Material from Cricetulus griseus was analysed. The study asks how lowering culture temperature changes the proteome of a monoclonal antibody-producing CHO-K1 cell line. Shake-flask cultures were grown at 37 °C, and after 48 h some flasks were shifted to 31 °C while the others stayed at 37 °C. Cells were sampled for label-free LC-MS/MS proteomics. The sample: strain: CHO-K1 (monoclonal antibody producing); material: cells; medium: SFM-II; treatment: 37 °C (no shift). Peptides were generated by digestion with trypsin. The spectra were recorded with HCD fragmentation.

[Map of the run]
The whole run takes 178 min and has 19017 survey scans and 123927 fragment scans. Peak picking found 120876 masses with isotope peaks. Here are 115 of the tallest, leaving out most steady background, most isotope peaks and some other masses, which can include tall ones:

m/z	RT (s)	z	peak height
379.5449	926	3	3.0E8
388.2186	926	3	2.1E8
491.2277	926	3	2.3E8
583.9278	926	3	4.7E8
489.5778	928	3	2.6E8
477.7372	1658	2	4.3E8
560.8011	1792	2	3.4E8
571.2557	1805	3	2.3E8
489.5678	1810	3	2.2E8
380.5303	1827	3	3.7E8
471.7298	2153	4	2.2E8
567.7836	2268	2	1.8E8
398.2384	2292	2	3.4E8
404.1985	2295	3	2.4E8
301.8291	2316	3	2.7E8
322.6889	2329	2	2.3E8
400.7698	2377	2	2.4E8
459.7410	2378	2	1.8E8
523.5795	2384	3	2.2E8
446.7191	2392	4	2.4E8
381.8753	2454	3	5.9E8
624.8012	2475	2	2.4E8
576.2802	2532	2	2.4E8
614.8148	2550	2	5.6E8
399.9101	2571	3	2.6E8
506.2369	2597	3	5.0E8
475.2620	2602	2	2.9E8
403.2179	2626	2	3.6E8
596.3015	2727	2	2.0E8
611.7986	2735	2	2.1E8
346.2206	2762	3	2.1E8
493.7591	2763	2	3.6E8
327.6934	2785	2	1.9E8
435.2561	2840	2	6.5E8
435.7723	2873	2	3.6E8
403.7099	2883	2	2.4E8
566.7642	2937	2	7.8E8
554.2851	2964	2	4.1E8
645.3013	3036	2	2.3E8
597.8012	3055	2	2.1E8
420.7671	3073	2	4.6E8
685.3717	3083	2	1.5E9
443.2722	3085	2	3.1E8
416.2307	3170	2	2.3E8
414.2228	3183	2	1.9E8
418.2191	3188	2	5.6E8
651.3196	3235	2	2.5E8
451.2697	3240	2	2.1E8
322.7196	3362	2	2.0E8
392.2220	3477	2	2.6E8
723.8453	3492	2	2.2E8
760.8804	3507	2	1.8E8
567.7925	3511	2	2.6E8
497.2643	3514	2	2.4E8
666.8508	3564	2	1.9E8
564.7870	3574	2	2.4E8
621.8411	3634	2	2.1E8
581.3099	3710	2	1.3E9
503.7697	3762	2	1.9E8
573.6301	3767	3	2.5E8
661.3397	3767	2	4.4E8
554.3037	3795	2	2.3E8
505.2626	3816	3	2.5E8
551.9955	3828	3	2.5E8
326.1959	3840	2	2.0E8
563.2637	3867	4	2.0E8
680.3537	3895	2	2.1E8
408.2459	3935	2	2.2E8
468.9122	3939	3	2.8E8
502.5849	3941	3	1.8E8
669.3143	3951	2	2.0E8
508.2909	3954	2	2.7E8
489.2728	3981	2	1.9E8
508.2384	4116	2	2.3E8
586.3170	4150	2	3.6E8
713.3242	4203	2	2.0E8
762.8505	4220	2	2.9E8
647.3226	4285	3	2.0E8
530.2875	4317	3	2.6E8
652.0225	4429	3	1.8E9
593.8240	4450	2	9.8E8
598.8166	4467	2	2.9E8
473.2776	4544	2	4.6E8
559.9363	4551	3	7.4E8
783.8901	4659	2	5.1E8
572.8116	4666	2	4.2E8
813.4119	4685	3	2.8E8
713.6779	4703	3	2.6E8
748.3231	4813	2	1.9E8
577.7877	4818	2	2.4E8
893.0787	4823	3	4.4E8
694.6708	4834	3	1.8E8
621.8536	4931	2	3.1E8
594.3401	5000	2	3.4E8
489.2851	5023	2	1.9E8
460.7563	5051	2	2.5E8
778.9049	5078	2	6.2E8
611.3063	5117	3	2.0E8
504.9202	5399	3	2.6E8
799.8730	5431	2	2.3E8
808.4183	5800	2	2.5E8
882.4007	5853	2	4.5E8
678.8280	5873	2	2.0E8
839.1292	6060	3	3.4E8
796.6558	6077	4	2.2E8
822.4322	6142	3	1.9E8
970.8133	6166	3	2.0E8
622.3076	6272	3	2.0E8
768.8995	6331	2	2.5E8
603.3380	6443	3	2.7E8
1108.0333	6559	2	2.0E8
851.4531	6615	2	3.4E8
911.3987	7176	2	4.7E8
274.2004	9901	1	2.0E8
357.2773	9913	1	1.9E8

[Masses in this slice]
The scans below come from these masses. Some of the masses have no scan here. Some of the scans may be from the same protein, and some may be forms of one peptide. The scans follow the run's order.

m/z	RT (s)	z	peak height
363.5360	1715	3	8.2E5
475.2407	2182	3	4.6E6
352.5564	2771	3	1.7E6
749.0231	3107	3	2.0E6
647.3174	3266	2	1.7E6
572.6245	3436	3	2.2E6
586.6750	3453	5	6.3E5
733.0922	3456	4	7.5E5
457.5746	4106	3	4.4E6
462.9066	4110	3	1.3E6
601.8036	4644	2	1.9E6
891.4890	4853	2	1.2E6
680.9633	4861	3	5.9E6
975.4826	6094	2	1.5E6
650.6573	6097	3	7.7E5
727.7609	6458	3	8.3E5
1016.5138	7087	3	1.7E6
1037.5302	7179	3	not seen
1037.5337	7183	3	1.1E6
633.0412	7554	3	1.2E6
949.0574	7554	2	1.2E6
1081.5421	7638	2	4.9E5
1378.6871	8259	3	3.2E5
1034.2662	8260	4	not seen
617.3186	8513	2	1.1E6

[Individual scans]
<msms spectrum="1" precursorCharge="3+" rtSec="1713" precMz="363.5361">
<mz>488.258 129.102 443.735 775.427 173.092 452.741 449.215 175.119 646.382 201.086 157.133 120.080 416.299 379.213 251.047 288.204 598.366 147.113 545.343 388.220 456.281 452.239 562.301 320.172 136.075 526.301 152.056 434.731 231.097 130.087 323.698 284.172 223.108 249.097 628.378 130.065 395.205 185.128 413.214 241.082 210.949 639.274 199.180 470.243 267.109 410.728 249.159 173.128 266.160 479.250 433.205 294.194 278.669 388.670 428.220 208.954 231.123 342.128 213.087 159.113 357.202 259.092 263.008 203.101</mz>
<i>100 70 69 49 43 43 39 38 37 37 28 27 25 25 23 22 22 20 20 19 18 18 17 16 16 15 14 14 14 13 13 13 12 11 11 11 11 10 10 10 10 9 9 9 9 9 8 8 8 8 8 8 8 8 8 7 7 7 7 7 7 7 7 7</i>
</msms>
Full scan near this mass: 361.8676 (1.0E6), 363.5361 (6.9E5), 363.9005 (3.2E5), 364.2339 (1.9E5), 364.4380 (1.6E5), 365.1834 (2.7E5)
Candidate sequences:
* LAEETEKLR [0.99]
Fragment ions:
| m/z | ion |
|---|---|
| 488.258 | y8²⁺ |
| 443.735 | y7-H2O²⁺ |
| 775.427 | y6 |
| 173.092 | internal AE-CO |
| 452.741 | y7²⁺ |
| 175.119 | y1 |
| 646.382 | y5 |
| 201.086 | internal AE |
| 157.133 | a2 |
| 416.299 | y3 |
| 379.213 | y6-H2O²⁺ |
| 288.204 | y2 |
| 545.343 | y4 |
| 388.220 | y6²⁺ |
| 231.097 | internal ET |
| 323.698 | y5²⁺ |
| 628.378 | y5-H2O |
| 185.128 | b2 |
| 241.082 | internal EE-H2O |
| 479.250 | y8-H2O²⁺ |
| 213.087 | internal ET-H2O |
| 259.092 | internal EE |
| 203.101 | internal ET-CO |

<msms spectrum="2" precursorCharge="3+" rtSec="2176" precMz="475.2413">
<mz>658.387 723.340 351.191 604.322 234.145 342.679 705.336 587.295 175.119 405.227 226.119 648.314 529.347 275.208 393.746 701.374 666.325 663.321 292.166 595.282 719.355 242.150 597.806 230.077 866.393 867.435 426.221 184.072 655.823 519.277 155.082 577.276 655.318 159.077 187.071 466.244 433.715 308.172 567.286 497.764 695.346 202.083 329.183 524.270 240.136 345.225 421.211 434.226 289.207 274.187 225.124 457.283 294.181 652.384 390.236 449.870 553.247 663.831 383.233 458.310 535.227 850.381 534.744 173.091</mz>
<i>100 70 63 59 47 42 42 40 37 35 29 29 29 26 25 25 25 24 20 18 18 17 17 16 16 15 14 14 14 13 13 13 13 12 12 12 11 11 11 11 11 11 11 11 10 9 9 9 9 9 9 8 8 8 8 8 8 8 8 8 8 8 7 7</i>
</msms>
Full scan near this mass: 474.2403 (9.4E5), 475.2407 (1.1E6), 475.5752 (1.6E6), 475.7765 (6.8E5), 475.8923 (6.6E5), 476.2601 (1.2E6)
Candidate sequences:
* LGHTGEAGPQAMVR [0.99]
Fragment ions:
| m/z | ion |
|---|---|
| 723.340 | b8 |
| 351.191 | y6²⁺ |
| 604.322 | y5 |
| 342.679 | y6-NH3²⁺ |
| 705.336 | b8-H2O |
| 587.295 | y5-NH3 |
| 175.119 | y1 |
| 405.227 | y3 |
| 226.119 | internal PQ |
| 648.314 | b7-H2O |
| 701.374 | y6 |
| 666.325 | b7 |
| 595.282 | b6 |
| 655.823 | y13²⁺ |
| 155.082 | internal GP |
| 577.276 | b6-H2O |
| 159.077 | internal TG |
| 187.071 | internal GE |
| 466.244 | b5 |
| 308.172 | b3 |
| 567.286 | a6 |
| 695.346 | a8 |
| 274.187 | y2 |
Probably mixed in: YKEALLGR/2 at m/z 475.28, with b2 292.166, y3 345.225, y4 458.310, y5 529.347, y6 658.387

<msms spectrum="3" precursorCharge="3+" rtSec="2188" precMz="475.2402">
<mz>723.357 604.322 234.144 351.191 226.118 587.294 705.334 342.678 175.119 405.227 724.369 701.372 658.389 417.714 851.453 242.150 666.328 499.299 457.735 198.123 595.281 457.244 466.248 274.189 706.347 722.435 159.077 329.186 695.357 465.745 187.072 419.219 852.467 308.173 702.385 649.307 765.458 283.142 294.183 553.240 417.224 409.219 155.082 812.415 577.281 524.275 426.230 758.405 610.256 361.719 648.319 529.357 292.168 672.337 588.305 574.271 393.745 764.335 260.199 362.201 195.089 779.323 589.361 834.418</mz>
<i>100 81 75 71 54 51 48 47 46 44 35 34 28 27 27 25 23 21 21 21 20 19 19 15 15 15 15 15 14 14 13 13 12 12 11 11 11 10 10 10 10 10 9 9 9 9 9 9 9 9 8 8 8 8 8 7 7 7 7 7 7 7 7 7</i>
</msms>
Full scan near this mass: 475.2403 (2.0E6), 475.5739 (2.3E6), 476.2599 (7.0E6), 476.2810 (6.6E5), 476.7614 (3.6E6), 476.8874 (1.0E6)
Same precursor as scan 2 and at about the same time. Recurring here: that scan's b6, b7, y1, y2, y3, y5, y6 and y6²⁺.
Candidate sequences:
* LGHTGEAGPQAMVR [0.99]
Fragment ions:
| m/z | ion |
|---|---|
| 604.322 | y5 |
| 351.191 | y6²⁺ |
| 226.118 | internal PQ |
| 587.294 | y5-NH3 |
| 705.334 | b8-H2O |
| 342.678 | y6-NH3²⁺ |
| 175.119 | y1 |
| 405.227 | y3 |
| 701.372 | y6 |
| 666.328 | b7 |
| 198.123 | internal PQ-CO |
| 595.281 | b6 |
| 466.248 | b5 |
| 274.189 | y2 |
| 159.077 | internal TG |
| 187.072 | internal GE |
| 308.173 | b3 |
| 283.142 | internal GPQ |
| 409.219 | b4 |
| 155.082 | internal GP |
| 812.415 | y8-NH3 |
| 577.281 | b6-H2O |
| 758.405 | y7 |
| 648.319 | b7-H2O |
| 195.089 | internal GH |

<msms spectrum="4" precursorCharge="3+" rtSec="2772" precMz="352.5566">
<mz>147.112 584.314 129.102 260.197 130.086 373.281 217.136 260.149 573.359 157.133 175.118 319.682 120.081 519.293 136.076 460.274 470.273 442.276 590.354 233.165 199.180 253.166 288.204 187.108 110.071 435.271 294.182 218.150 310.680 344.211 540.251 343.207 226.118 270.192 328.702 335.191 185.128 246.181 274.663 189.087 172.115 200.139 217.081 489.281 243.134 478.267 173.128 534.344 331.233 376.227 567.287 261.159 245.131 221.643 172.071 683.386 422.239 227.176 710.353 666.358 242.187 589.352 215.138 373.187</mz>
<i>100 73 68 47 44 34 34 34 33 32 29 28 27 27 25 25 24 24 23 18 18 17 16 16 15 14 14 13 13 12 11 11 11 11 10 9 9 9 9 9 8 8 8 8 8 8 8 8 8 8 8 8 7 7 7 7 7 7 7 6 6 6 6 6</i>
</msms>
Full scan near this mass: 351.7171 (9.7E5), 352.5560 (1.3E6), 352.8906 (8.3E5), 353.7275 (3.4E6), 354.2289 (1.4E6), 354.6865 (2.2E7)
Candidate sequences:
* LRAENVLLK [0.99]
Fragment ions:
| m/z | ion |
|---|---|
| 147.112 | y1 |
| 584.314 | b5 |
| 129.102 | y1-H2O |
| 260.197 | y2 |
| 130.086 | y1-NH3 |
| 373.281 | y3 |
| 470.273 | b4 |
| 442.276 | a4 |
| 253.166 | b2-NH3 |
| 270.192 | b2 |
| 567.287 | b5-NH3 |
| 683.386 | b6 |
| 666.358 | b6-NH3 |
| 242.187 | y2-H2O |

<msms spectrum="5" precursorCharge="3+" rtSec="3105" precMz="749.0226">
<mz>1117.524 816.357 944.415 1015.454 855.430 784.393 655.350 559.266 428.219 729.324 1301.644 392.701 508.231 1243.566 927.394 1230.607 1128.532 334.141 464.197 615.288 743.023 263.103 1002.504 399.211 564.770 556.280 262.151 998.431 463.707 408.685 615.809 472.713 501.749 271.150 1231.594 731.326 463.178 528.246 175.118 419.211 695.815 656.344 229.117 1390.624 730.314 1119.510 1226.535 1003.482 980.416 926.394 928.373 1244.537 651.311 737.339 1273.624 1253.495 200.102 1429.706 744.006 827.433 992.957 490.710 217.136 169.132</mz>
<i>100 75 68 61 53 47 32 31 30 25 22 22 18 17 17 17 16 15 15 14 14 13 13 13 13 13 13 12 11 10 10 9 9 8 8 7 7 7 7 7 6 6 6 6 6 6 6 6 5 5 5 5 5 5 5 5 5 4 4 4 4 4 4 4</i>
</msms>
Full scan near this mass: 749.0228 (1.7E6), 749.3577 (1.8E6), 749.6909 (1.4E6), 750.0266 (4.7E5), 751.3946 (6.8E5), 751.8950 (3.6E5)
Candidate sequences:
* RNPSTVEAFDLAQSNSEHSR [0.99]
Fragment ions:
| m/z | ion |
|---|---|
| 1117.524 | b10 |
| 816.357 | y7 |
| 944.415 | y8 |
| 1015.454 | y9 |
| 855.430 | b8 |
| 784.393 | b7 |
| 655.350 | b6 |
| 559.266 | b10²⁺ |
| 428.219 | b8²⁺ |
| 729.324 | y6 |
| 1301.644 | b12 |
| 392.701 | b7²⁺ |
| 508.231 | y9²⁺ |
| 1243.566 | y11 |
| 927.394 | y8-NH3 |
| 1230.607 | b11 |
| 1128.532 | y10 |
| 334.141 | internal AFD |
| 464.197 | y8-NH3²⁺ |
| 615.288 | y5 |
| 743.023 | precursor-H2O³⁺ |
| 263.103 | internal FD |
| 1002.504 | b9 |
| 399.211 | y3 |
| 564.770 | y10²⁺ |
| 556.280 | b5 |
| 262.151 | y2 |
| 998.431 | y9-NH3 |
| 463.707 | y8-H2O²⁺ |
| 408.685 | y7²⁺ |
| 615.809 | b11²⁺ |
| 472.713 | y8²⁺ |
| 501.749 | b9²⁺ |
| 271.150 | b2 |
| 463.178 | internal EAFD |
| 528.246 | y4 |
| 175.118 | y1 |
| 419.211 | b8-H2O²⁺ |
| 695.815 | y12²⁺ |
| 229.117 | internal VE |
| 1390.624 | y12 |
| 1226.535 | y11-NH3 |
| 926.394 | y8-H2O |
| 200.102 | internal AQ |
| 1429.706 | b13 |
| 827.433 | a8 |

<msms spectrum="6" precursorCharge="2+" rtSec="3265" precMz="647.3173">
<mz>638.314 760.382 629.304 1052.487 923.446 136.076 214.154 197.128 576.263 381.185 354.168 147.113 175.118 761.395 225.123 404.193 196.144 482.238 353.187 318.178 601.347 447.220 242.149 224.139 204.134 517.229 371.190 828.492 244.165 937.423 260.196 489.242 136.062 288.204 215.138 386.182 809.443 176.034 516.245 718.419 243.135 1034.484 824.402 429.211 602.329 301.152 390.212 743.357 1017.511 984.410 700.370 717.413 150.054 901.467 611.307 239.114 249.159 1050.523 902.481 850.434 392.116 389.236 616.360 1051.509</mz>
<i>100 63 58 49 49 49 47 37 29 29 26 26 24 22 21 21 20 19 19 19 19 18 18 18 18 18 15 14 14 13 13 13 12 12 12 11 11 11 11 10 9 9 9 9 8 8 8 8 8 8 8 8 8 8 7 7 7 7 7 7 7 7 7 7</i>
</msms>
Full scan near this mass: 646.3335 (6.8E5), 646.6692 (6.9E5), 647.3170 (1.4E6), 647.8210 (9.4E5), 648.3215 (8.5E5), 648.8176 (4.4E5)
Candidate sequences:
* QLEYLAEENGK [0.99]
Fragment ions:
| m/z | ion |
|---|---|
| 638.314 | precursor-H2O²⁺ |
| 760.382 | y7 |
| 1052.487 | y9 |
| 923.446 | y8 |
| 136.076 | Imm-Y |
| 214.154 | a2 |
| 576.263 | y5 |
| 354.168 | b3-NH3 |
| 147.113 | y1 |
| 225.123 | b2-NH3 |
| 318.178 | y3 |
| 447.220 | y4 |
| 242.149 | b2 |
| 224.139 | b2-H2O |
| 204.134 | y2 |
| 517.229 | b4-NH3 |
| 371.190 | b3 |
| 215.138 | internal LE-CO |
| 516.245 | b4-H2O |
| 243.135 | internal LE |
| 1034.484 | y9-H2O |
| 429.211 | y4-H2O |
| 301.152 | y3-NH3 |
| 743.357 | y7-NH3 |
| 700.370 | b6-H2O |

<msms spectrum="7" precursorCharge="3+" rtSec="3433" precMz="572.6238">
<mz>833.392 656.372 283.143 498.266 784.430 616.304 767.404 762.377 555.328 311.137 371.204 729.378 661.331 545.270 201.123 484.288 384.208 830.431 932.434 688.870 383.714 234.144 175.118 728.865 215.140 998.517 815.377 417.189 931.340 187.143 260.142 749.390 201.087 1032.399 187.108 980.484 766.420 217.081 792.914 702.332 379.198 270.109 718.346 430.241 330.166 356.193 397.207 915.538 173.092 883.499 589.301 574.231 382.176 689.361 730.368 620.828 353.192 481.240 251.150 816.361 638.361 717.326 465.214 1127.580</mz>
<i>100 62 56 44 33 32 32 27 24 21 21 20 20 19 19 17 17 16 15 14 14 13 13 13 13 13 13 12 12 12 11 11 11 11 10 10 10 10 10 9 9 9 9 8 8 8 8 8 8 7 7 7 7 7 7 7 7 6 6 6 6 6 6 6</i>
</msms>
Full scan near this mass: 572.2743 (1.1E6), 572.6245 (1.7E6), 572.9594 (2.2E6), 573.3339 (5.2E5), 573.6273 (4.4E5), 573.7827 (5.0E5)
Candidate sequences:
* MKTDLEDVQTALHSK [0.99]
Fragment ions:
| m/z | ion |
|---|---|
| 656.372 | y6 |
| 784.430 | y7 |
| 767.404 | y7-NH3 |
| 555.328 | y5 |
| 371.204 | y3 |
| 484.288 | y4 |
| 384.208 | y7-NH3²⁺ |
| 932.434 | b8 |
| 383.714 | y7-H2O²⁺ |
| 234.144 | y2 |
| 728.865 | y13²⁺ |
| 998.517 | y9 |
| 417.189 | b7²⁺ |
| 260.142 | b2 |
| 766.420 | y7-H2O |
| 792.914 | y14²⁺ |
| 718.346 | b6 |
| 330.166 | internal TDL |
| 883.499 | y8 |
| 589.301 | b5 |
| 620.828 | y11²⁺ |
| 353.192 | y3-H2O |
| 638.361 | y6-H2O |
| 1127.580 | y10 |
Probably mixed in: YFATYPPER/2 at m/z 572.28, with y1 175.118, b2 311.137, b3 382.176, y4 498.266, y5 661.331, y6 762.377, y8 980.484

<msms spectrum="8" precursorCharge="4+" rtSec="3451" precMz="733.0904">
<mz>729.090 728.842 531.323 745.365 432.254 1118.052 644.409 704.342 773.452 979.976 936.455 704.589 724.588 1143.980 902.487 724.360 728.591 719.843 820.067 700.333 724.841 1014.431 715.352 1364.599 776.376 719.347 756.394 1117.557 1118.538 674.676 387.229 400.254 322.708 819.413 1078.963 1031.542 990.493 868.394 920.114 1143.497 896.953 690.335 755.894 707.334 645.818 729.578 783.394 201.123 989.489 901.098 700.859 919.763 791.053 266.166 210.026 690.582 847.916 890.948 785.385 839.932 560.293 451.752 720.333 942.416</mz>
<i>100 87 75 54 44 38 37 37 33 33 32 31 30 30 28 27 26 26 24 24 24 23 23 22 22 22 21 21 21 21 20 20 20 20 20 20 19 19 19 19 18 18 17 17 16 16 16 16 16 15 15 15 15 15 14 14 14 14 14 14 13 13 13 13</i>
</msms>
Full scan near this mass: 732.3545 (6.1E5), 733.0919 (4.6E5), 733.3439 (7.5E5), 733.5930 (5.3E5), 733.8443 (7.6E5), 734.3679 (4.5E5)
Candidate sequences:
* DGGNQSHPDSQQLKNEYEEEIVKER [0.99]
Fragment ions:
| m/z | ion |
|---|---|
| 729.090 | precursor-NH3⁴⁺ isotope |
| 728.842 | precursor-NH3⁴⁺ |
| 531.323 | y4 |
| 745.365 | y18³⁺ |
| 432.254 | y3 |
| 1118.052 | y18²⁺ isotope |
| 644.409 | y5 |
| 704.342 | y24⁴⁺ |
| 773.452 | y6 |
| 704.589 | y24⁴⁺ isotope |
| 902.487 | y7 |
| 728.591 | precursor-H2O⁴⁺ |
| 719.843 | y11²⁺ isotope |
| 820.067 | y20³⁺ |
| 1014.431 | b18²⁺ |
| 1364.599 | b13 |
| 719.347 | y11²⁺ |
| 1117.557 | y18²⁺ |
| 674.676 | y16³⁺ |
| 387.229 | y6²⁺ |
| 322.708 | y5²⁺ |
| 1078.963 | b19²⁺ |
| 1031.542 | y8 |
| 868.394 | b16²⁺ |
| 1143.497 | b20²⁺ |
| 783.394 | y12²⁺ |
| 919.763 | y23³⁺ |
| 791.053 | y19³⁺ |
| 266.166 | y4²⁺ |
| 839.932 | y13²⁺ |
| 560.293 | y13³⁺ |
| 451.752 | y7²⁺ |

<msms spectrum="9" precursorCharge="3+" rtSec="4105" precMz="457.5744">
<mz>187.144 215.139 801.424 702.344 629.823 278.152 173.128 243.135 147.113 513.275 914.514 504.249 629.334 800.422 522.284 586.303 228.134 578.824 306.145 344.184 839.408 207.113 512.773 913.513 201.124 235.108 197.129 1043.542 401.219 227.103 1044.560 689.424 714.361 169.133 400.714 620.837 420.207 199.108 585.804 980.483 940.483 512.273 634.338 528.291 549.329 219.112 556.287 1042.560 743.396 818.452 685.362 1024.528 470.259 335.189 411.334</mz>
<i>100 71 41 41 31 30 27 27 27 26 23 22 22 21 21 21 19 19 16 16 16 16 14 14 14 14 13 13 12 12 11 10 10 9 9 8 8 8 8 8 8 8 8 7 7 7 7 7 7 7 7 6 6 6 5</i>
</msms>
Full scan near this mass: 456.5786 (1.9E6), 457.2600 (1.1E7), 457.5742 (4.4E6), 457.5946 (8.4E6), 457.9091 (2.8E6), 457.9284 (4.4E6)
Candidate sequences:
* LSFALHPTPEMK [0.99]
Fragment ions:
| m/z | ion |
|---|---|
| 702.344 | y6 |
| 278.152 | y2 |
| 173.128 | a2 |
| 147.113 | y1 |
| 504.249 | y4 |
| 306.145 | internal SFA |
| 839.408 | y7 |
| 201.124 | b2 |
| 401.219 | b4-H2O |
| 420.207 | y7²⁺ |
| 585.804 | y10²⁺ |
| 512.273 | y9²⁺ |
| 335.189 | b6²⁺ |

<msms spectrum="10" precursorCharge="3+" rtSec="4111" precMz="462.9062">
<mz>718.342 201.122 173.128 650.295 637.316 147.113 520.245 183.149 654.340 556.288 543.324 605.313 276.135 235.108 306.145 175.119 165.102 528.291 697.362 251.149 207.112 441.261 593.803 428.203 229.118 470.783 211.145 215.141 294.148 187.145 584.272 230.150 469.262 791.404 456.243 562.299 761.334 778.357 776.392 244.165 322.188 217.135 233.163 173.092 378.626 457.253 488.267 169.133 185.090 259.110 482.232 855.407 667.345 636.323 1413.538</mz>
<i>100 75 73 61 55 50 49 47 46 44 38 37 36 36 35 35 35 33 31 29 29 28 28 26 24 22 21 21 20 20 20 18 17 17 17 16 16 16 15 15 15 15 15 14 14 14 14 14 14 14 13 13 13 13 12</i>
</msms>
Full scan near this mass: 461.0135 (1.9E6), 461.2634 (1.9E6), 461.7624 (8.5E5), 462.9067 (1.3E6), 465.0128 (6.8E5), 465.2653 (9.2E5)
Against scan 9, the neutral mass is about 16.00 Da heavier. The peaks in common include that scan's b2 and y1. Moved by the same mass, divided by the ion's charge: that scan's y2 to 294.148, y4 to 520.245, y6 to 718.342, y7 to 855.407, y7²⁺ to 428.203.
Candidate sequences:
* LSFALHPTPEM[Oxidation]K [0.99]
Fragment ions:
| m/z | ion |
|---|---|
| 718.342 | y6 |
| 201.122 | b2 |
| 173.128 | a2 |
| 637.316 | y11²⁺ |
| 147.113 | y1 |
| 520.245 | y4 |
| 605.313 | y11-CH4SO²⁺ |
| 306.145 | internal SFA |
| 593.803 | y10²⁺ |
| 428.203 | y7²⁺ |
| 294.148 | y2 |
| 230.150 | y2-CH4SO |
| 791.404 | y7-CH4SO |
| 456.243 | y4-CH4SO |
| 322.188 | internal ALH |
| 855.407 | y7 |

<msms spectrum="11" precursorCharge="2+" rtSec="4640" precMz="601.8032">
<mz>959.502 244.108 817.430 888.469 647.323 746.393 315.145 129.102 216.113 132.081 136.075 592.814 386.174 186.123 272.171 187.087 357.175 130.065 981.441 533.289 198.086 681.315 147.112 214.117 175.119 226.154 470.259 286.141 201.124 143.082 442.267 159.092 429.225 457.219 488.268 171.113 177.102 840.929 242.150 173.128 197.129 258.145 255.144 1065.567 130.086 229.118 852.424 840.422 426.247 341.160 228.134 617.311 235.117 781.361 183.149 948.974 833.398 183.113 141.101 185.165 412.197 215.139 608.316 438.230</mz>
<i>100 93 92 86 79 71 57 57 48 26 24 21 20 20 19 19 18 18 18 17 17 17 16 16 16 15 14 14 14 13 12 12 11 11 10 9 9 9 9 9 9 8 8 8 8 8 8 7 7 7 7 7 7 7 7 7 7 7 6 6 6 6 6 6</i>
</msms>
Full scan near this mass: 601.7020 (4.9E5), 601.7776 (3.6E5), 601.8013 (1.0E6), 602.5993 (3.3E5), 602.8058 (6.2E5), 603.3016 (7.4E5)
Candidate sequences:
* GWAAAVNFNPR [0.99]
Fragment ions:
| m/z | ion |
|---|---|
| 959.502 | y9 |
| 244.108 | b2 |
| 817.430 | y7 |
| 888.469 | y8 |
| 647.323 | y5 |
| 746.393 | y6 |
| 315.145 | b3 |
| 216.113 | a2 |
| 186.123 | internal VN-CO |
| 272.171 | y2 |
| 214.117 | internal VN |
| 175.119 | y1 |
| 143.082 | internal AA |
| 159.092 | Imm-W |
| 429.225 | a5 |
| 457.219 | b5 |
| 171.113 | internal AV |
| 242.150 | internal AAV |
| 255.144 | y2-NH3 |

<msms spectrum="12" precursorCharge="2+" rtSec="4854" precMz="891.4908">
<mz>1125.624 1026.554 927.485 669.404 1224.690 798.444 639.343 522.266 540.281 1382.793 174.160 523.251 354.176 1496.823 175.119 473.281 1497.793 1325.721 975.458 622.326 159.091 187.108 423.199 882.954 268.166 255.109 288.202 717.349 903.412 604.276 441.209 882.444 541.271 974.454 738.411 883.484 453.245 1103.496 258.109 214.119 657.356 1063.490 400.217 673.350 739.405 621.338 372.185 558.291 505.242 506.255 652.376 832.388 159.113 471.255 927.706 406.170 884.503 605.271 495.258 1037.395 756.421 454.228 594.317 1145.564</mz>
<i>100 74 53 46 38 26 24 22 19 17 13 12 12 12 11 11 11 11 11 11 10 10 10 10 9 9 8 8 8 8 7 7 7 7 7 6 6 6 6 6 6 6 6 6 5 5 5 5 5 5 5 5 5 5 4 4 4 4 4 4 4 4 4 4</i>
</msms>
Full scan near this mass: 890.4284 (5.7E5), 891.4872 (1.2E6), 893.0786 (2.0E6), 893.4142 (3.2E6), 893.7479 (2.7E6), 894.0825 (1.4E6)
Candidate sequences:
* VSVNGTVVVEEPVGQLR [0.99]
Fragment ions:
| m/z | ion |
|---|---|
| 1125.624 | y10 |
| 1026.554 | y9 |
| 927.485 | y8 |
| 669.404 | y6 |
| 1224.690 | y11 |
| 798.444 | y7 |
| 639.343 | b7-H2O |
| 540.281 | b6-H2O |
| 175.119 | y1 |
| 473.281 | y4 |
| 187.108 | b2 |
| 268.166 | b3-H2O |
| 288.202 | y2 |
| 738.411 | b8-H2O |
| 214.119 | internal VN |
| 657.356 | b7 |
| 400.217 | b4 |
| 739.405 | b8-NH3 |
| 372.185 | internal VNGT |
| 558.291 | b6 |
| 652.376 | y6-NH3 |
| 159.113 | a2 |
| 756.421 | b8 |

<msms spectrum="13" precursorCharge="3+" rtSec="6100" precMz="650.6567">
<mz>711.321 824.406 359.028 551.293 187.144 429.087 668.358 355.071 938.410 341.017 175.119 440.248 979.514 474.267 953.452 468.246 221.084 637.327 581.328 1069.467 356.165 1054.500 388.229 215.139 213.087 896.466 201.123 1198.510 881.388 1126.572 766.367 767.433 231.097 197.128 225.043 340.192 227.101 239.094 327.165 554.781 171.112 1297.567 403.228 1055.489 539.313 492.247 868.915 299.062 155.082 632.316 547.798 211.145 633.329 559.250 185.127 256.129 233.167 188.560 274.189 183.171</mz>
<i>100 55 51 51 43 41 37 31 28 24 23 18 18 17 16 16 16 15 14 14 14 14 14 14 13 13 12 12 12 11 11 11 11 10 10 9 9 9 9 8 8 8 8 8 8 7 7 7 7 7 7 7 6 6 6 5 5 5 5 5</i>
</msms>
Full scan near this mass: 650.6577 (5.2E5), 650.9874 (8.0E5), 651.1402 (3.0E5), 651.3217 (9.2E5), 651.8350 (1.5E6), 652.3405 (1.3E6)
Candidate sequences:
* LPELQSVETELC[Carbamidomethyl]YNVR [0.98]
Fragment ions:
| m/z | ion |
|---|---|
| 711.321 | y5 |
| 824.406 | y6 |
| 551.293 | y4 |
| 668.358 | b6 |
| 175.119 | y1 |
| 979.514 | b9-H2O |
| 953.452 | y7 |
| 468.246 | internal PELQ |
| 581.328 | b5 |
| 356.165 | y5²⁺ |
| 1054.500 | y8 |
| 388.229 | y3 |
| 213.087 | internal ET-H2O |
| 896.466 | b8 |
| 1126.572 | b10 |
| 767.433 | b7 |
| 231.097 | internal ET |
| 340.192 | b3 |
| 227.101 | internal PE |
| 211.145 | b2 |
| 274.189 | y2 |

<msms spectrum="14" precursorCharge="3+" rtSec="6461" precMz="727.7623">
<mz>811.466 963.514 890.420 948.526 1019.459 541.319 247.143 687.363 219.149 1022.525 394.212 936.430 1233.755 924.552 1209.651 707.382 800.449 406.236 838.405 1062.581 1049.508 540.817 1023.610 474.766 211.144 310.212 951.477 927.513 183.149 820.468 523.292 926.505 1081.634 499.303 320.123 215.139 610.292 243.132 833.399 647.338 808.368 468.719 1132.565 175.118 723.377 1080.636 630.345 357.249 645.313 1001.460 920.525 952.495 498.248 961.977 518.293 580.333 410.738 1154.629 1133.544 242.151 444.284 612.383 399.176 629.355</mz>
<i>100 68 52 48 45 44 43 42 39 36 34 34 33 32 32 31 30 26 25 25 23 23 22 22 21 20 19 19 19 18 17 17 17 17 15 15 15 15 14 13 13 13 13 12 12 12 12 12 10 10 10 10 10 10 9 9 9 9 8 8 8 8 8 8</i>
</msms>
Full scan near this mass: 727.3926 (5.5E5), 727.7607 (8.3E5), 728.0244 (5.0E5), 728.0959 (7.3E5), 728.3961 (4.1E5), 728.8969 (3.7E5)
Candidate sequences:
* QREPPVLQPLVLPPELSIR [0.90]
Fragment ions:
| m/z | ion |
|---|---|
| 811.466 | y7 |
| 948.526 | b8 |
| 1233.755 | y11 |
| 924.552 | y8 |
| 707.382 | b6 |
| 406.236 | y7²⁺ |
| 1023.610 | y9 |
| 474.766 | b8²⁺ |
| 310.212 | internal PVL |
| 820.468 | b7 |
| 523.292 | b9²⁺ |
| 175.118 | y1 |
| 920.525 | a8 |
| 410.738 | b7²⁺ |

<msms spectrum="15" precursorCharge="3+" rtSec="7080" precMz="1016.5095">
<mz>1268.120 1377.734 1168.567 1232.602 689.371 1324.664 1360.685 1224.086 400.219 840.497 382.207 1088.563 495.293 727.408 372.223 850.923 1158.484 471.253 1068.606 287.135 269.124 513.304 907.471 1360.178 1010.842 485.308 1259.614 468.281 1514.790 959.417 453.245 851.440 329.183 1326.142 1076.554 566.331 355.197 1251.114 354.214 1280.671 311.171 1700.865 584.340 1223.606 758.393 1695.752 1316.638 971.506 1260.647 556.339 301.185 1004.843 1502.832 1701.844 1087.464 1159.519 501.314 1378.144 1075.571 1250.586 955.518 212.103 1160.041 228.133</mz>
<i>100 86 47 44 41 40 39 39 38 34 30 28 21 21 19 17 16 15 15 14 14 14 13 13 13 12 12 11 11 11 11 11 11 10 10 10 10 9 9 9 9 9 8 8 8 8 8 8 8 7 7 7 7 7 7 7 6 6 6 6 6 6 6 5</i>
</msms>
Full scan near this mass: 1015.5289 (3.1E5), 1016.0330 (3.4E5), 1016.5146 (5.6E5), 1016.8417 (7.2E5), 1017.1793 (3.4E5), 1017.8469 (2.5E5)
Candidate sequences:
* LGGTALAQC[Carbamidomethyl]FSQLGEHPPDLDLPENLVR [0.99]
Fragment ions:
| m/z | ion |
|---|---|
| 1268.120 | y22²⁺ |
| 1377.734 | y12 |
| 1168.567 | y20²⁺ |
| 1232.602 | y21²⁺ |
| 689.371 | y12²⁺ |
| 1324.664 | y23²⁺ |
| 1360.685 | y24²⁺ isotope |
| 1224.086 | y21-NH3²⁺ |
| 400.219 | b5 |
| 840.497 | y7 |
| 382.207 | b5-H2O |
| 1088.563 | y19²⁺ |
| 495.293 | b6-H2O |
| 727.408 | y6 |
| 372.223 | a5 |
| 850.923 | y15²⁺ |
| 1068.606 | y9 |
| 287.135 | internal GGTA |
| 513.304 | b6 |
| 907.471 | y16²⁺ |
| 1360.178 | y24²⁺ |
| 1010.842 | precursor-NH3³⁺ |
| 485.308 | a6 |
| 1259.614 | y22-NH3²⁺ |
| 1514.790 | y13 |
| 329.183 | b4 |
| 566.331 | b7-H2O |
| 355.197 | y6-H2O²⁺ |
| 1280.671 | y11 |
| 311.171 | b4-H2O |
| 1700.865 | y15 |
| 584.340 | b7 |
| 1223.606 | y21-H2O²⁺ |
| 971.506 | y17²⁺ |
| 301.185 | a4 |
| 501.314 | y4 |
| 955.518 | y8 |
| 1160.041 | y20-NH3²⁺ |
| 228.133 | b3 |

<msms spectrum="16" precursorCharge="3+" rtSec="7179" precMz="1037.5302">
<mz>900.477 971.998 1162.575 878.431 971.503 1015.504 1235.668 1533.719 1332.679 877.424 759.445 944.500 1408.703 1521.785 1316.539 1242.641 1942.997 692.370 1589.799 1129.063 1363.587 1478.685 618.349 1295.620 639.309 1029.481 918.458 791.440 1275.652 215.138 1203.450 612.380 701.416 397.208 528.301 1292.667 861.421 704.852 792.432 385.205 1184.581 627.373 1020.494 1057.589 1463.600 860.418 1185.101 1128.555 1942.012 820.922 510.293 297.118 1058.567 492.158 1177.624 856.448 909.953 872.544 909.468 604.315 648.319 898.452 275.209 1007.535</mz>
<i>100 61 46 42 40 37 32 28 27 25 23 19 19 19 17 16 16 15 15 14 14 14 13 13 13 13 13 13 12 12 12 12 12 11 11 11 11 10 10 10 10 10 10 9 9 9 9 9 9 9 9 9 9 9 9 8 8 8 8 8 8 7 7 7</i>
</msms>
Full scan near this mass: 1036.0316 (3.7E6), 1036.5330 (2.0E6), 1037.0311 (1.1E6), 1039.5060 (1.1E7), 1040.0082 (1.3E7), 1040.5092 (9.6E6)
Candidate sequences:
* ELAQHLVTDSGSGLIEQGLFDPSLEDIAR [0.90]
Fragment ions:
| m/z | ion |
|---|---|
| 900.477 | y8 |
| 971.998 | y18-NH3²⁺ |
| 1162.575 | y10 |
| 971.503 | y18-H2O²⁺ |
| 1015.504 | y9 |
| 1332.679 | y12 |
| 1408.703 | b14 |
| 1521.785 | b15 |
| 692.370 | b6 |
| 1295.620 | b13 |
| 639.309 | b13-H2O²⁺ |
| 918.458 | b18²⁺ |
| 791.440 | b7 |
| 1275.652 | y11 |
| 215.138 | a2 |
| 704.852 | b14²⁺ |
| 909.953 | b18-NH3²⁺ |
| 648.319 | b13²⁺ |

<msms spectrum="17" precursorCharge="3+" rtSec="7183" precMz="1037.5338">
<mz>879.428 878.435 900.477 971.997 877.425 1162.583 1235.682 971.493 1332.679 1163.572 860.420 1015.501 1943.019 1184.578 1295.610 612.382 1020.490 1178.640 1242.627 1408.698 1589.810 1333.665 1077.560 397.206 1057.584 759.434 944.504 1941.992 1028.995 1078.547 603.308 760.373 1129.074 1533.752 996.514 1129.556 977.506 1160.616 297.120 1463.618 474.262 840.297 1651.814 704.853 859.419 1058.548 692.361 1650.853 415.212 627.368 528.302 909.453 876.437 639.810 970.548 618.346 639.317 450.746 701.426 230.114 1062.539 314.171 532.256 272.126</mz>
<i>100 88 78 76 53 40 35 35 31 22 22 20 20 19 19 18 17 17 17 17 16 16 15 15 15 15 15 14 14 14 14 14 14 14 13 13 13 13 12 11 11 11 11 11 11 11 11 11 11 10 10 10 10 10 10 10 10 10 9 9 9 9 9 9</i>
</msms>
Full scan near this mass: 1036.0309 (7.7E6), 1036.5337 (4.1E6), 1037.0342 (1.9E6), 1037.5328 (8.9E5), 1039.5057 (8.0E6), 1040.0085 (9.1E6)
The same precursor as scan 16 and at about the same time. Shared peaks include scan 16's b6, b13, b14, b14²⁺, y8, y9, y10 and y12.
Candidate sequences:
* ELAQHLVTDSGSGLIEQGLFDPSLEDIAR [0.90]
Fragment ions:
| m/z | ion |
|---|---|
| 900.477 | y8 |
| 971.997 | y18-NH3²⁺ |
| 1162.583 | y10 |
| 971.493 | y18-H2O²⁺ |
| 1332.679 | y12 |
| 1015.501 | y9 |
| 1295.610 | b13 |
| 1408.698 | b14 |
| 1589.810 | y14 |
| 1941.992 | y18-H2O |
| 603.308 | y5 |
| 474.262 | y4 |
| 704.853 | b14²⁺ |
| 692.361 | b6 |
| 1650.853 | b16 |
| 909.453 | b18-H2O²⁺ |
| 639.810 | b13-NH3²⁺ |
| 639.317 | b13-H2O²⁺ |
| 450.746 | y8²⁺ |
| 314.171 | b3 |

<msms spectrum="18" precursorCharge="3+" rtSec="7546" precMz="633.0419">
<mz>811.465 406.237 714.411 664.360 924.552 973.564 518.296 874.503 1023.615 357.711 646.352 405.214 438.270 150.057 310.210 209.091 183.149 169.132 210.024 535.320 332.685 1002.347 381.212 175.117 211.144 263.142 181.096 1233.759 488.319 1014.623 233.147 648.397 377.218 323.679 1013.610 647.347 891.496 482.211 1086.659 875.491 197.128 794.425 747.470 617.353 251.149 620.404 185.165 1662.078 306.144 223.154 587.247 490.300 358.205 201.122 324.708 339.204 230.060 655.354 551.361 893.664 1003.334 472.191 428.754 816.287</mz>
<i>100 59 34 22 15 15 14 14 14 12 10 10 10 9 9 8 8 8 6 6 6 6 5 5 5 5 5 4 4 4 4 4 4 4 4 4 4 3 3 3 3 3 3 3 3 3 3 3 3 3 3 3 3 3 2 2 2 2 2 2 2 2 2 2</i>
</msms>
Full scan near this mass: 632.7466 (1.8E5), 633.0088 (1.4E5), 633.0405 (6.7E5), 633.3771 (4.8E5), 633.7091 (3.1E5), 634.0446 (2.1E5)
Relative to scan 14, the neutral mass is about 284.16 Da lighter. The peaks in common include scan 14's y1, y7, y7²⁺, y8, y9 and y11. Shifted by that mass: that scan's b8 to 664.360 (b6 here).
Candidate sequences:
* EPPVLQPLVLPPELSIR [0.99]
Fragment ions:
| m/z | ion |
|---|---|
| 811.465 | y7 |
| 406.237 | y7²⁺ |
| 714.411 | y6 |
| 664.360 | b6 |
| 924.552 | y8 |
| 973.564 | b9 |
| 518.296 | b5-H2O |
| 874.503 | b8 |
| 1023.615 | y9 |
| 357.711 | y6²⁺ |
| 646.352 | b6-H2O |
| 405.214 | b4-H2O |
| 438.270 | internal PVLQ |
| 310.210 | internal PVL |
| 209.091 | b2-H2O |
| 183.149 | internal PL-CO |
| 169.132 | internal PV-CO |
| 535.320 | internal PPVLQ |
| 175.117 | y1 |
| 211.144 | internal PL |
| 1233.759 | y11 |
| 488.319 | y4 |
| 647.347 | b6-NH3 |
| 1086.659 | b10 |
| 197.128 | internal PV |
| 794.425 | y7-NH3 |
| 617.353 | y5 |
| 306.144 | b3-H2O |
| 358.205 | y3-NH3 |
| 201.122 | internal LS |
| 339.204 | internal LQP |

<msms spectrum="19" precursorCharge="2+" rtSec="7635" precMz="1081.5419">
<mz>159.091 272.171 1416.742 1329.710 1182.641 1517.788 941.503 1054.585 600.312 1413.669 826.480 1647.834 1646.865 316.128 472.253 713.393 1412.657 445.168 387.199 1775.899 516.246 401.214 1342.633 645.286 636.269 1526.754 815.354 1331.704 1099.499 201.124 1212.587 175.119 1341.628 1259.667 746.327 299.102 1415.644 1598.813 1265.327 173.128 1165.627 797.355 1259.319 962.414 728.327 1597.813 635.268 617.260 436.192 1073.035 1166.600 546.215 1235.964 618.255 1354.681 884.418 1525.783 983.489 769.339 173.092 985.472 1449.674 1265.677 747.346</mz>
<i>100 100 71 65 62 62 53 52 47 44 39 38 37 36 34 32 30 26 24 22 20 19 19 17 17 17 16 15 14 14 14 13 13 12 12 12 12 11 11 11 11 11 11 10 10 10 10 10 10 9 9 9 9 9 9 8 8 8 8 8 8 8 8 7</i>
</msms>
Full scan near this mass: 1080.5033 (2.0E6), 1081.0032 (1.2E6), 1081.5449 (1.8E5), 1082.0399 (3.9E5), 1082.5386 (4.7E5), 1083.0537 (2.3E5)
Candidate sequences:
* SLWEETSFQLDLLQAEPR [0.99]
Fragment ions:
| m/z | ion |
|---|---|
| 159.091 | Imm-W |
| 272.171 | y2 |
| 1416.742 | y12 |
| 1329.710 | y11 |
| 1182.641 | y10 |
| 1517.788 | y13 |
| 941.503 | y8 |
| 1054.585 | y9 |
| 600.312 | y5 |
| 826.480 | y7 |
| 1646.865 | y14 |
| 316.128 | internal WE |
| 472.253 | y4 |
| 713.393 | y6 |
| 445.168 | internal WEE |
| 387.199 | b3 |
| 1775.899 | y15 |
| 516.246 | b4 |
| 401.214 | y3 |
| 645.286 | b5 |
| 815.354 | b7-H2O |
| 201.124 | b2 |
| 175.119 | y1 |
| 746.327 | b6 |
| 173.128 | a2 |
| 1165.627 | y10-NH3 |
| 962.414 | b8-H2O |
| 728.327 | b6-H2O |
| 1073.035 | precursor-NH3²⁺ |
| 546.215 | internal WEET |
| 1449.674 | b12 |

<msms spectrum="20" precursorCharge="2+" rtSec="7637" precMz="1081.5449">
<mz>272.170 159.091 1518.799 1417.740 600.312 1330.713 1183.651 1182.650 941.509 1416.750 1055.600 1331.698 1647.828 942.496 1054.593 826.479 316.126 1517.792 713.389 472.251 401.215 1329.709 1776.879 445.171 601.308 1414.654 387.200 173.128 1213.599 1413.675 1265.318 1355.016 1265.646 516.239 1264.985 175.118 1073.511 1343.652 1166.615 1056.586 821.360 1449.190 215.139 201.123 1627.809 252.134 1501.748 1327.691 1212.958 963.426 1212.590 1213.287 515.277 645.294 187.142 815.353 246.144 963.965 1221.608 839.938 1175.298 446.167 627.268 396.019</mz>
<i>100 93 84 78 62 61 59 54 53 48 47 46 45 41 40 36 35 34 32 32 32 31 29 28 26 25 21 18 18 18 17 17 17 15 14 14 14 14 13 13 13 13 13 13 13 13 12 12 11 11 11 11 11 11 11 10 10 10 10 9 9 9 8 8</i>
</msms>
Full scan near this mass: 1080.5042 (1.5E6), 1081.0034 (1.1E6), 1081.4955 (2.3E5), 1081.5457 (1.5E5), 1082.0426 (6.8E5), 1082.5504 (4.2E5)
The same precursor as scan 19 and at about the same time. Recurring here: scan 19's y6, y7, y8, y9, y10, y11, y12 and y13.
Candidate sequences:
* SLWEETSFQLDLLQAEPR [0.90]
Fragment ions:
| m/z | ion |
|---|---|
| 272.170 | y2 |
| 159.091 | Imm-W |
| 600.312 | y5 |
| 1183.651 | y10 isotope |
| 1182.650 | y10 |
| 941.509 | y8 |
| 1416.750 | y12 |
| 1055.600 | y9 isotope |
| 1054.593 | y9 |
| 826.479 | y7 |
| 1517.792 | y13 |
| 713.389 | y6 |
| 472.251 | y4 |
| 401.215 | y3 |
| 1329.709 | y11 |
| 445.171 | internal WEE |
| 387.200 | b3 |
| 173.128 | a2 |
| 516.239 | b4 |
| 175.118 | y1 |
| 201.123 | b2 |
| 645.294 | b5 |
| 815.353 | b7-H2O |
| 627.268 | b5-H2O |

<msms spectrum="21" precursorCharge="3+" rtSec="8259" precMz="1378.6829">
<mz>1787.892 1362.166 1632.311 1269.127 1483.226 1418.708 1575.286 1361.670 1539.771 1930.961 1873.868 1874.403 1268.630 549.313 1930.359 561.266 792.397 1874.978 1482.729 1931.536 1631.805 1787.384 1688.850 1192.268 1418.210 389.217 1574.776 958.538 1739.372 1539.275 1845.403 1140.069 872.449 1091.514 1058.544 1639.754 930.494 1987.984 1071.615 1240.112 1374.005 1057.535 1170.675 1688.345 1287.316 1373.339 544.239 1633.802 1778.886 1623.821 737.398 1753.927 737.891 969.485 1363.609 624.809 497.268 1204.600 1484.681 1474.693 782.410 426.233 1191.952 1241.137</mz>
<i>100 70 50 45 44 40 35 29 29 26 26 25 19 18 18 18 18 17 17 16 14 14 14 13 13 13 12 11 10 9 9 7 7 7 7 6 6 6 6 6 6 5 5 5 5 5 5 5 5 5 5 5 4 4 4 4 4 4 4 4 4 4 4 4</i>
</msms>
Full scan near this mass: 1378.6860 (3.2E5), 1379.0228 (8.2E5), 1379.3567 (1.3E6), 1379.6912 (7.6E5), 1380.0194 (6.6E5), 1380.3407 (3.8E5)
Candidate sequences:
* FQLGDPTLNALEIWGAEYQESNALLLRPSDQDFLNR [0.99]
Fragment ions:
| m/z | ion |
|---|---|
| 1362.166 | y23²⁺ isotope |
| 1632.311 | y28²⁺ isotope |
| 1269.127 | y22²⁺ isotope |
| 1483.226 | y25²⁺ isotope |
| 1418.708 | y24²⁺ isotope |
| 1575.286 | y27²⁺ isotope |
| 1361.670 | y23²⁺ |
| 1539.771 | y26²⁺ isotope |
| 1268.630 | y22²⁺ |
| 549.313 | y4 |
| 561.266 | b5 |
| 792.397 | y6 |
| 1482.729 | y25²⁺ |
| 1631.805 | y28²⁺ |
| 1787.384 | y31²⁺ |
| 1688.850 | y29²⁺ isotope |
| 1418.210 | y24²⁺ |
| 389.217 | b3 |
| 1574.776 | y27²⁺ |
| 1539.275 | y26²⁺ |
| 1140.069 | y19²⁺ |
| 872.449 | b8 |
| 1091.514 | y9 |
| 1058.544 | y18²⁺ |
| 1987.984 | y17 |
| 1240.112 | y21²⁺ |
| 1057.535 | b10 |
| 1688.345 | y29²⁺ |
| 544.239 | b5-NH3 |
| 1778.886 | y31-NH3²⁺ |
| 737.398 | y12²⁺ |
| 1753.927 | y15-H2O |
| 969.485 | b9-NH3 |
| 497.268 | internal PTLNA |
| 1204.600 | y20²⁺ |
| 426.233 | internal PTLN |

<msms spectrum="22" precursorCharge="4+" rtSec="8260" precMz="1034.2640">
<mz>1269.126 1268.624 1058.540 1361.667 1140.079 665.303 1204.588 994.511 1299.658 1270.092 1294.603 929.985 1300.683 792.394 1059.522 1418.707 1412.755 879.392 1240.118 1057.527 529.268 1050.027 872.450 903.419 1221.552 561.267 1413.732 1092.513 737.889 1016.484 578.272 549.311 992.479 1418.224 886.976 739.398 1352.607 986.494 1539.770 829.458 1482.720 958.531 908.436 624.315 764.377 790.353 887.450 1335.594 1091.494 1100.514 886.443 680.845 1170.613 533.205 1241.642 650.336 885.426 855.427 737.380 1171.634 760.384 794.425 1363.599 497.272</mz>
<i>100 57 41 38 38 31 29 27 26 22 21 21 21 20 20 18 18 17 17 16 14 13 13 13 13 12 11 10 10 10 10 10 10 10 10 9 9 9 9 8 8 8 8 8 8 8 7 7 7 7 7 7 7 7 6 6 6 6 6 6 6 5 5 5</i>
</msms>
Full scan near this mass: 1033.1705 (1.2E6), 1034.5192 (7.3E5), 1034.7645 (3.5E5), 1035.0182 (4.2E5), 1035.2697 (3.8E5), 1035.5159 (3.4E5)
The same neutral mass as scan 21, in a different charge state and at about the same time. The peaks in common include scan 21's y18²⁺, y19²⁺, y20²⁺, y21²⁺, y22²⁺, y23²⁺, y24²⁺ and y25²⁺.
Candidate sequences:
* FQLGDPTLNALEIWGAEYQESNALLLRPSDQDFLNR [0.99]
Fragment ions:
| m/z | ion |
|---|---|
| 1269.126 | y22²⁺ isotope |
| 1268.624 | y22²⁺ |
| 1058.540 | y18²⁺ |
| 1361.667 | y23²⁺ |
| 1140.079 | y19²⁺ |
| 1204.588 | y20²⁺ |
| 994.511 | y17²⁺ |
| 1299.658 | b12 |
| 929.985 | y16²⁺ |
| 792.394 | y6 |
| 1412.755 | b13 |
| 1240.118 | y21²⁺ |
| 1057.527 | b10 |
| 1050.027 | y18-NH3²⁺ |
| 872.450 | b8 |
| 561.267 | b5 |
| 549.311 | y4 |
| 1418.224 | y24²⁺ |
| 986.494 | b9 |
| 829.458 | y14²⁺ |
| 1482.720 | y25²⁺ |
| 624.315 | y10²⁺ |
| 1091.494 | y9 |
| 680.845 | y11²⁺ |
| 1170.613 | b11 |
| 855.427 | b8-NH3 |
| 737.380 | y12²⁺ |
| 760.384 | y19³⁺ |
| 497.272 | internal PTLNA |
Probably mixed in: LMSANASDLPLSIEC[Carbamidomethyl]FMNDIDVSGTMNR/3 at m/z 1034.47, with y5 578.272, y6 665.303, y8 879.392, b9 903.419, y9 992.479, y11 1221.552

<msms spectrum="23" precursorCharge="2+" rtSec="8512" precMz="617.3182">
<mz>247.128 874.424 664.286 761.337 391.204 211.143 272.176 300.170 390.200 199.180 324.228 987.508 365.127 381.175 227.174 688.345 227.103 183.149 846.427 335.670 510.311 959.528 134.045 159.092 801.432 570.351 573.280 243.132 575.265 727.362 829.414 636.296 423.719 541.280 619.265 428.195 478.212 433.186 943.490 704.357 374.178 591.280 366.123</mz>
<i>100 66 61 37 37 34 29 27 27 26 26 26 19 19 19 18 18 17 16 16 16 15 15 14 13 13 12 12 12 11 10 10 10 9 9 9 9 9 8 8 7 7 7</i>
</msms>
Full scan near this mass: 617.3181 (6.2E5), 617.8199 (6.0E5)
Candidate sequences:
* WLFGC[Carbamidomethyl]PLLLD [0.99]
Fragment ions:
| m/z | ion |
|---|---|
| 247.128 | y2 |
| 874.424 | b7 |
| 664.286 | b5 |
| 761.337 | b6 |
| 211.143 | internal PL |
| 272.176 | a2 |
| 300.170 | b2 |
| 199.180 | internal LL-CO |
| 324.228 | internal PLL |
| 987.508 | b8 |
| 365.127 | internal FGC[Carbamidomethyl] |
| 227.174 | internal LL |
| 183.149 | internal PL-CO |
| 846.427 | a7 |
| 134.045 | y1 |
| 159.092 | Imm-W |
| 570.351 | y5 |
| 636.296 | a5 |
| 428.195 | internal GC[Carbamidomethyl]PL |
| 478.212 | internal LFGC[Carbamidomethyl] |

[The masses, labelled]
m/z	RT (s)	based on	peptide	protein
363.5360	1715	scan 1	LAEETEKLR	Kif15
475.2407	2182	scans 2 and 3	LGHTGEAGPQAMVR	Pfas
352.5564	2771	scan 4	LRAENVLLK	Kif15
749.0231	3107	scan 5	RNPSTVEAFDLAQSNSEHSR	Pfas
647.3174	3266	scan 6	QLEYLAEENGK	Kif15
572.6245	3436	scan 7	MKTDLEDVQTALHSK	Kif15
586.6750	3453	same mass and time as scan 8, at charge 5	DGGNQSHPDSQQLKNEYEEEIVKER	Kif15
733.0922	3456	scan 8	DGGNQSHPDSQQLKNEYEEEIVKER	Kif15
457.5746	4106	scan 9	LSFALHPTPEMK	Pfas
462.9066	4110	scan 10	LSFALHPTPEM[Oxidation]K	Pfas
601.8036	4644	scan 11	GWAAAVNFNPR	Pfas
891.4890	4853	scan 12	VSVNGTVVVEEPVGQLR	Pfas
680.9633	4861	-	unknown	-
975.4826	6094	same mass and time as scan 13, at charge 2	LPELQSVETELC[Carbamidomethyl]YNVR	Pfas
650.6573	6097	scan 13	LPELQSVETELC[Carbamidomethyl]YNVR	Pfas
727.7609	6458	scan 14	QREPPVLQPLVLPPELSIR	Pfas
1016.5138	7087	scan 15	LGGTALAQC[Carbamidomethyl]FSQLGEHPPDLDLPENLVR	Pfas
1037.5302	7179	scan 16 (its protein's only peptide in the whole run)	ELAQHLVTDSGSGLIEQGLFDPSLEDIAR	Gtpbp8 (rests on one peptide)
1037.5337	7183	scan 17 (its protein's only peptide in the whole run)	ELAQHLVTDSGSGLIEQGLFDPSLEDIAR	Gtpbp8 (rests on one peptide)
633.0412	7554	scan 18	EPPVLQPLVLPPELSIR	Pfas
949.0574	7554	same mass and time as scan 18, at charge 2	EPPVLQPLVLPPELSIR	Pfas
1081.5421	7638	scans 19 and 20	SLWEETSFQLDLLQAEPR	Pfas
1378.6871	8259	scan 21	FQLGDPTLNALEIWGAEYQESNALLLRPSDQDFLNR	Pfas
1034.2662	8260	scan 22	FQLGDPTLNALEIWGAEYQESNALLLRPSDQDFLNR	Pfas
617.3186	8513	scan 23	WLFGC[Carbamidomethyl]PLLLD	Pfas

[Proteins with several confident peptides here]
- Scans 1, 4, 6, 7 and 8: 5 peptides of Kinesin-like protein KIF15 (Kif15, A0A8C2QL71). These scans cover residues 1230-1254, 1267-1281, 1333-1343 and 1367-1382 of its 1389 residues.
- Scans 2, 3, 5, 9, 10, 11, 12, 13, 14, 15, 18, 19, 20, 21, 22 and 23: 12 peptides of Phosphoribosylformylglycinamidine synthase (Pfas, A0A8C2QDY9). These scans cover residues 30-45, 62-71, 127-138, 212-231, 542-577, 644-662, 863-890, 978-1026 and 1128-1138 of its 1338 residues.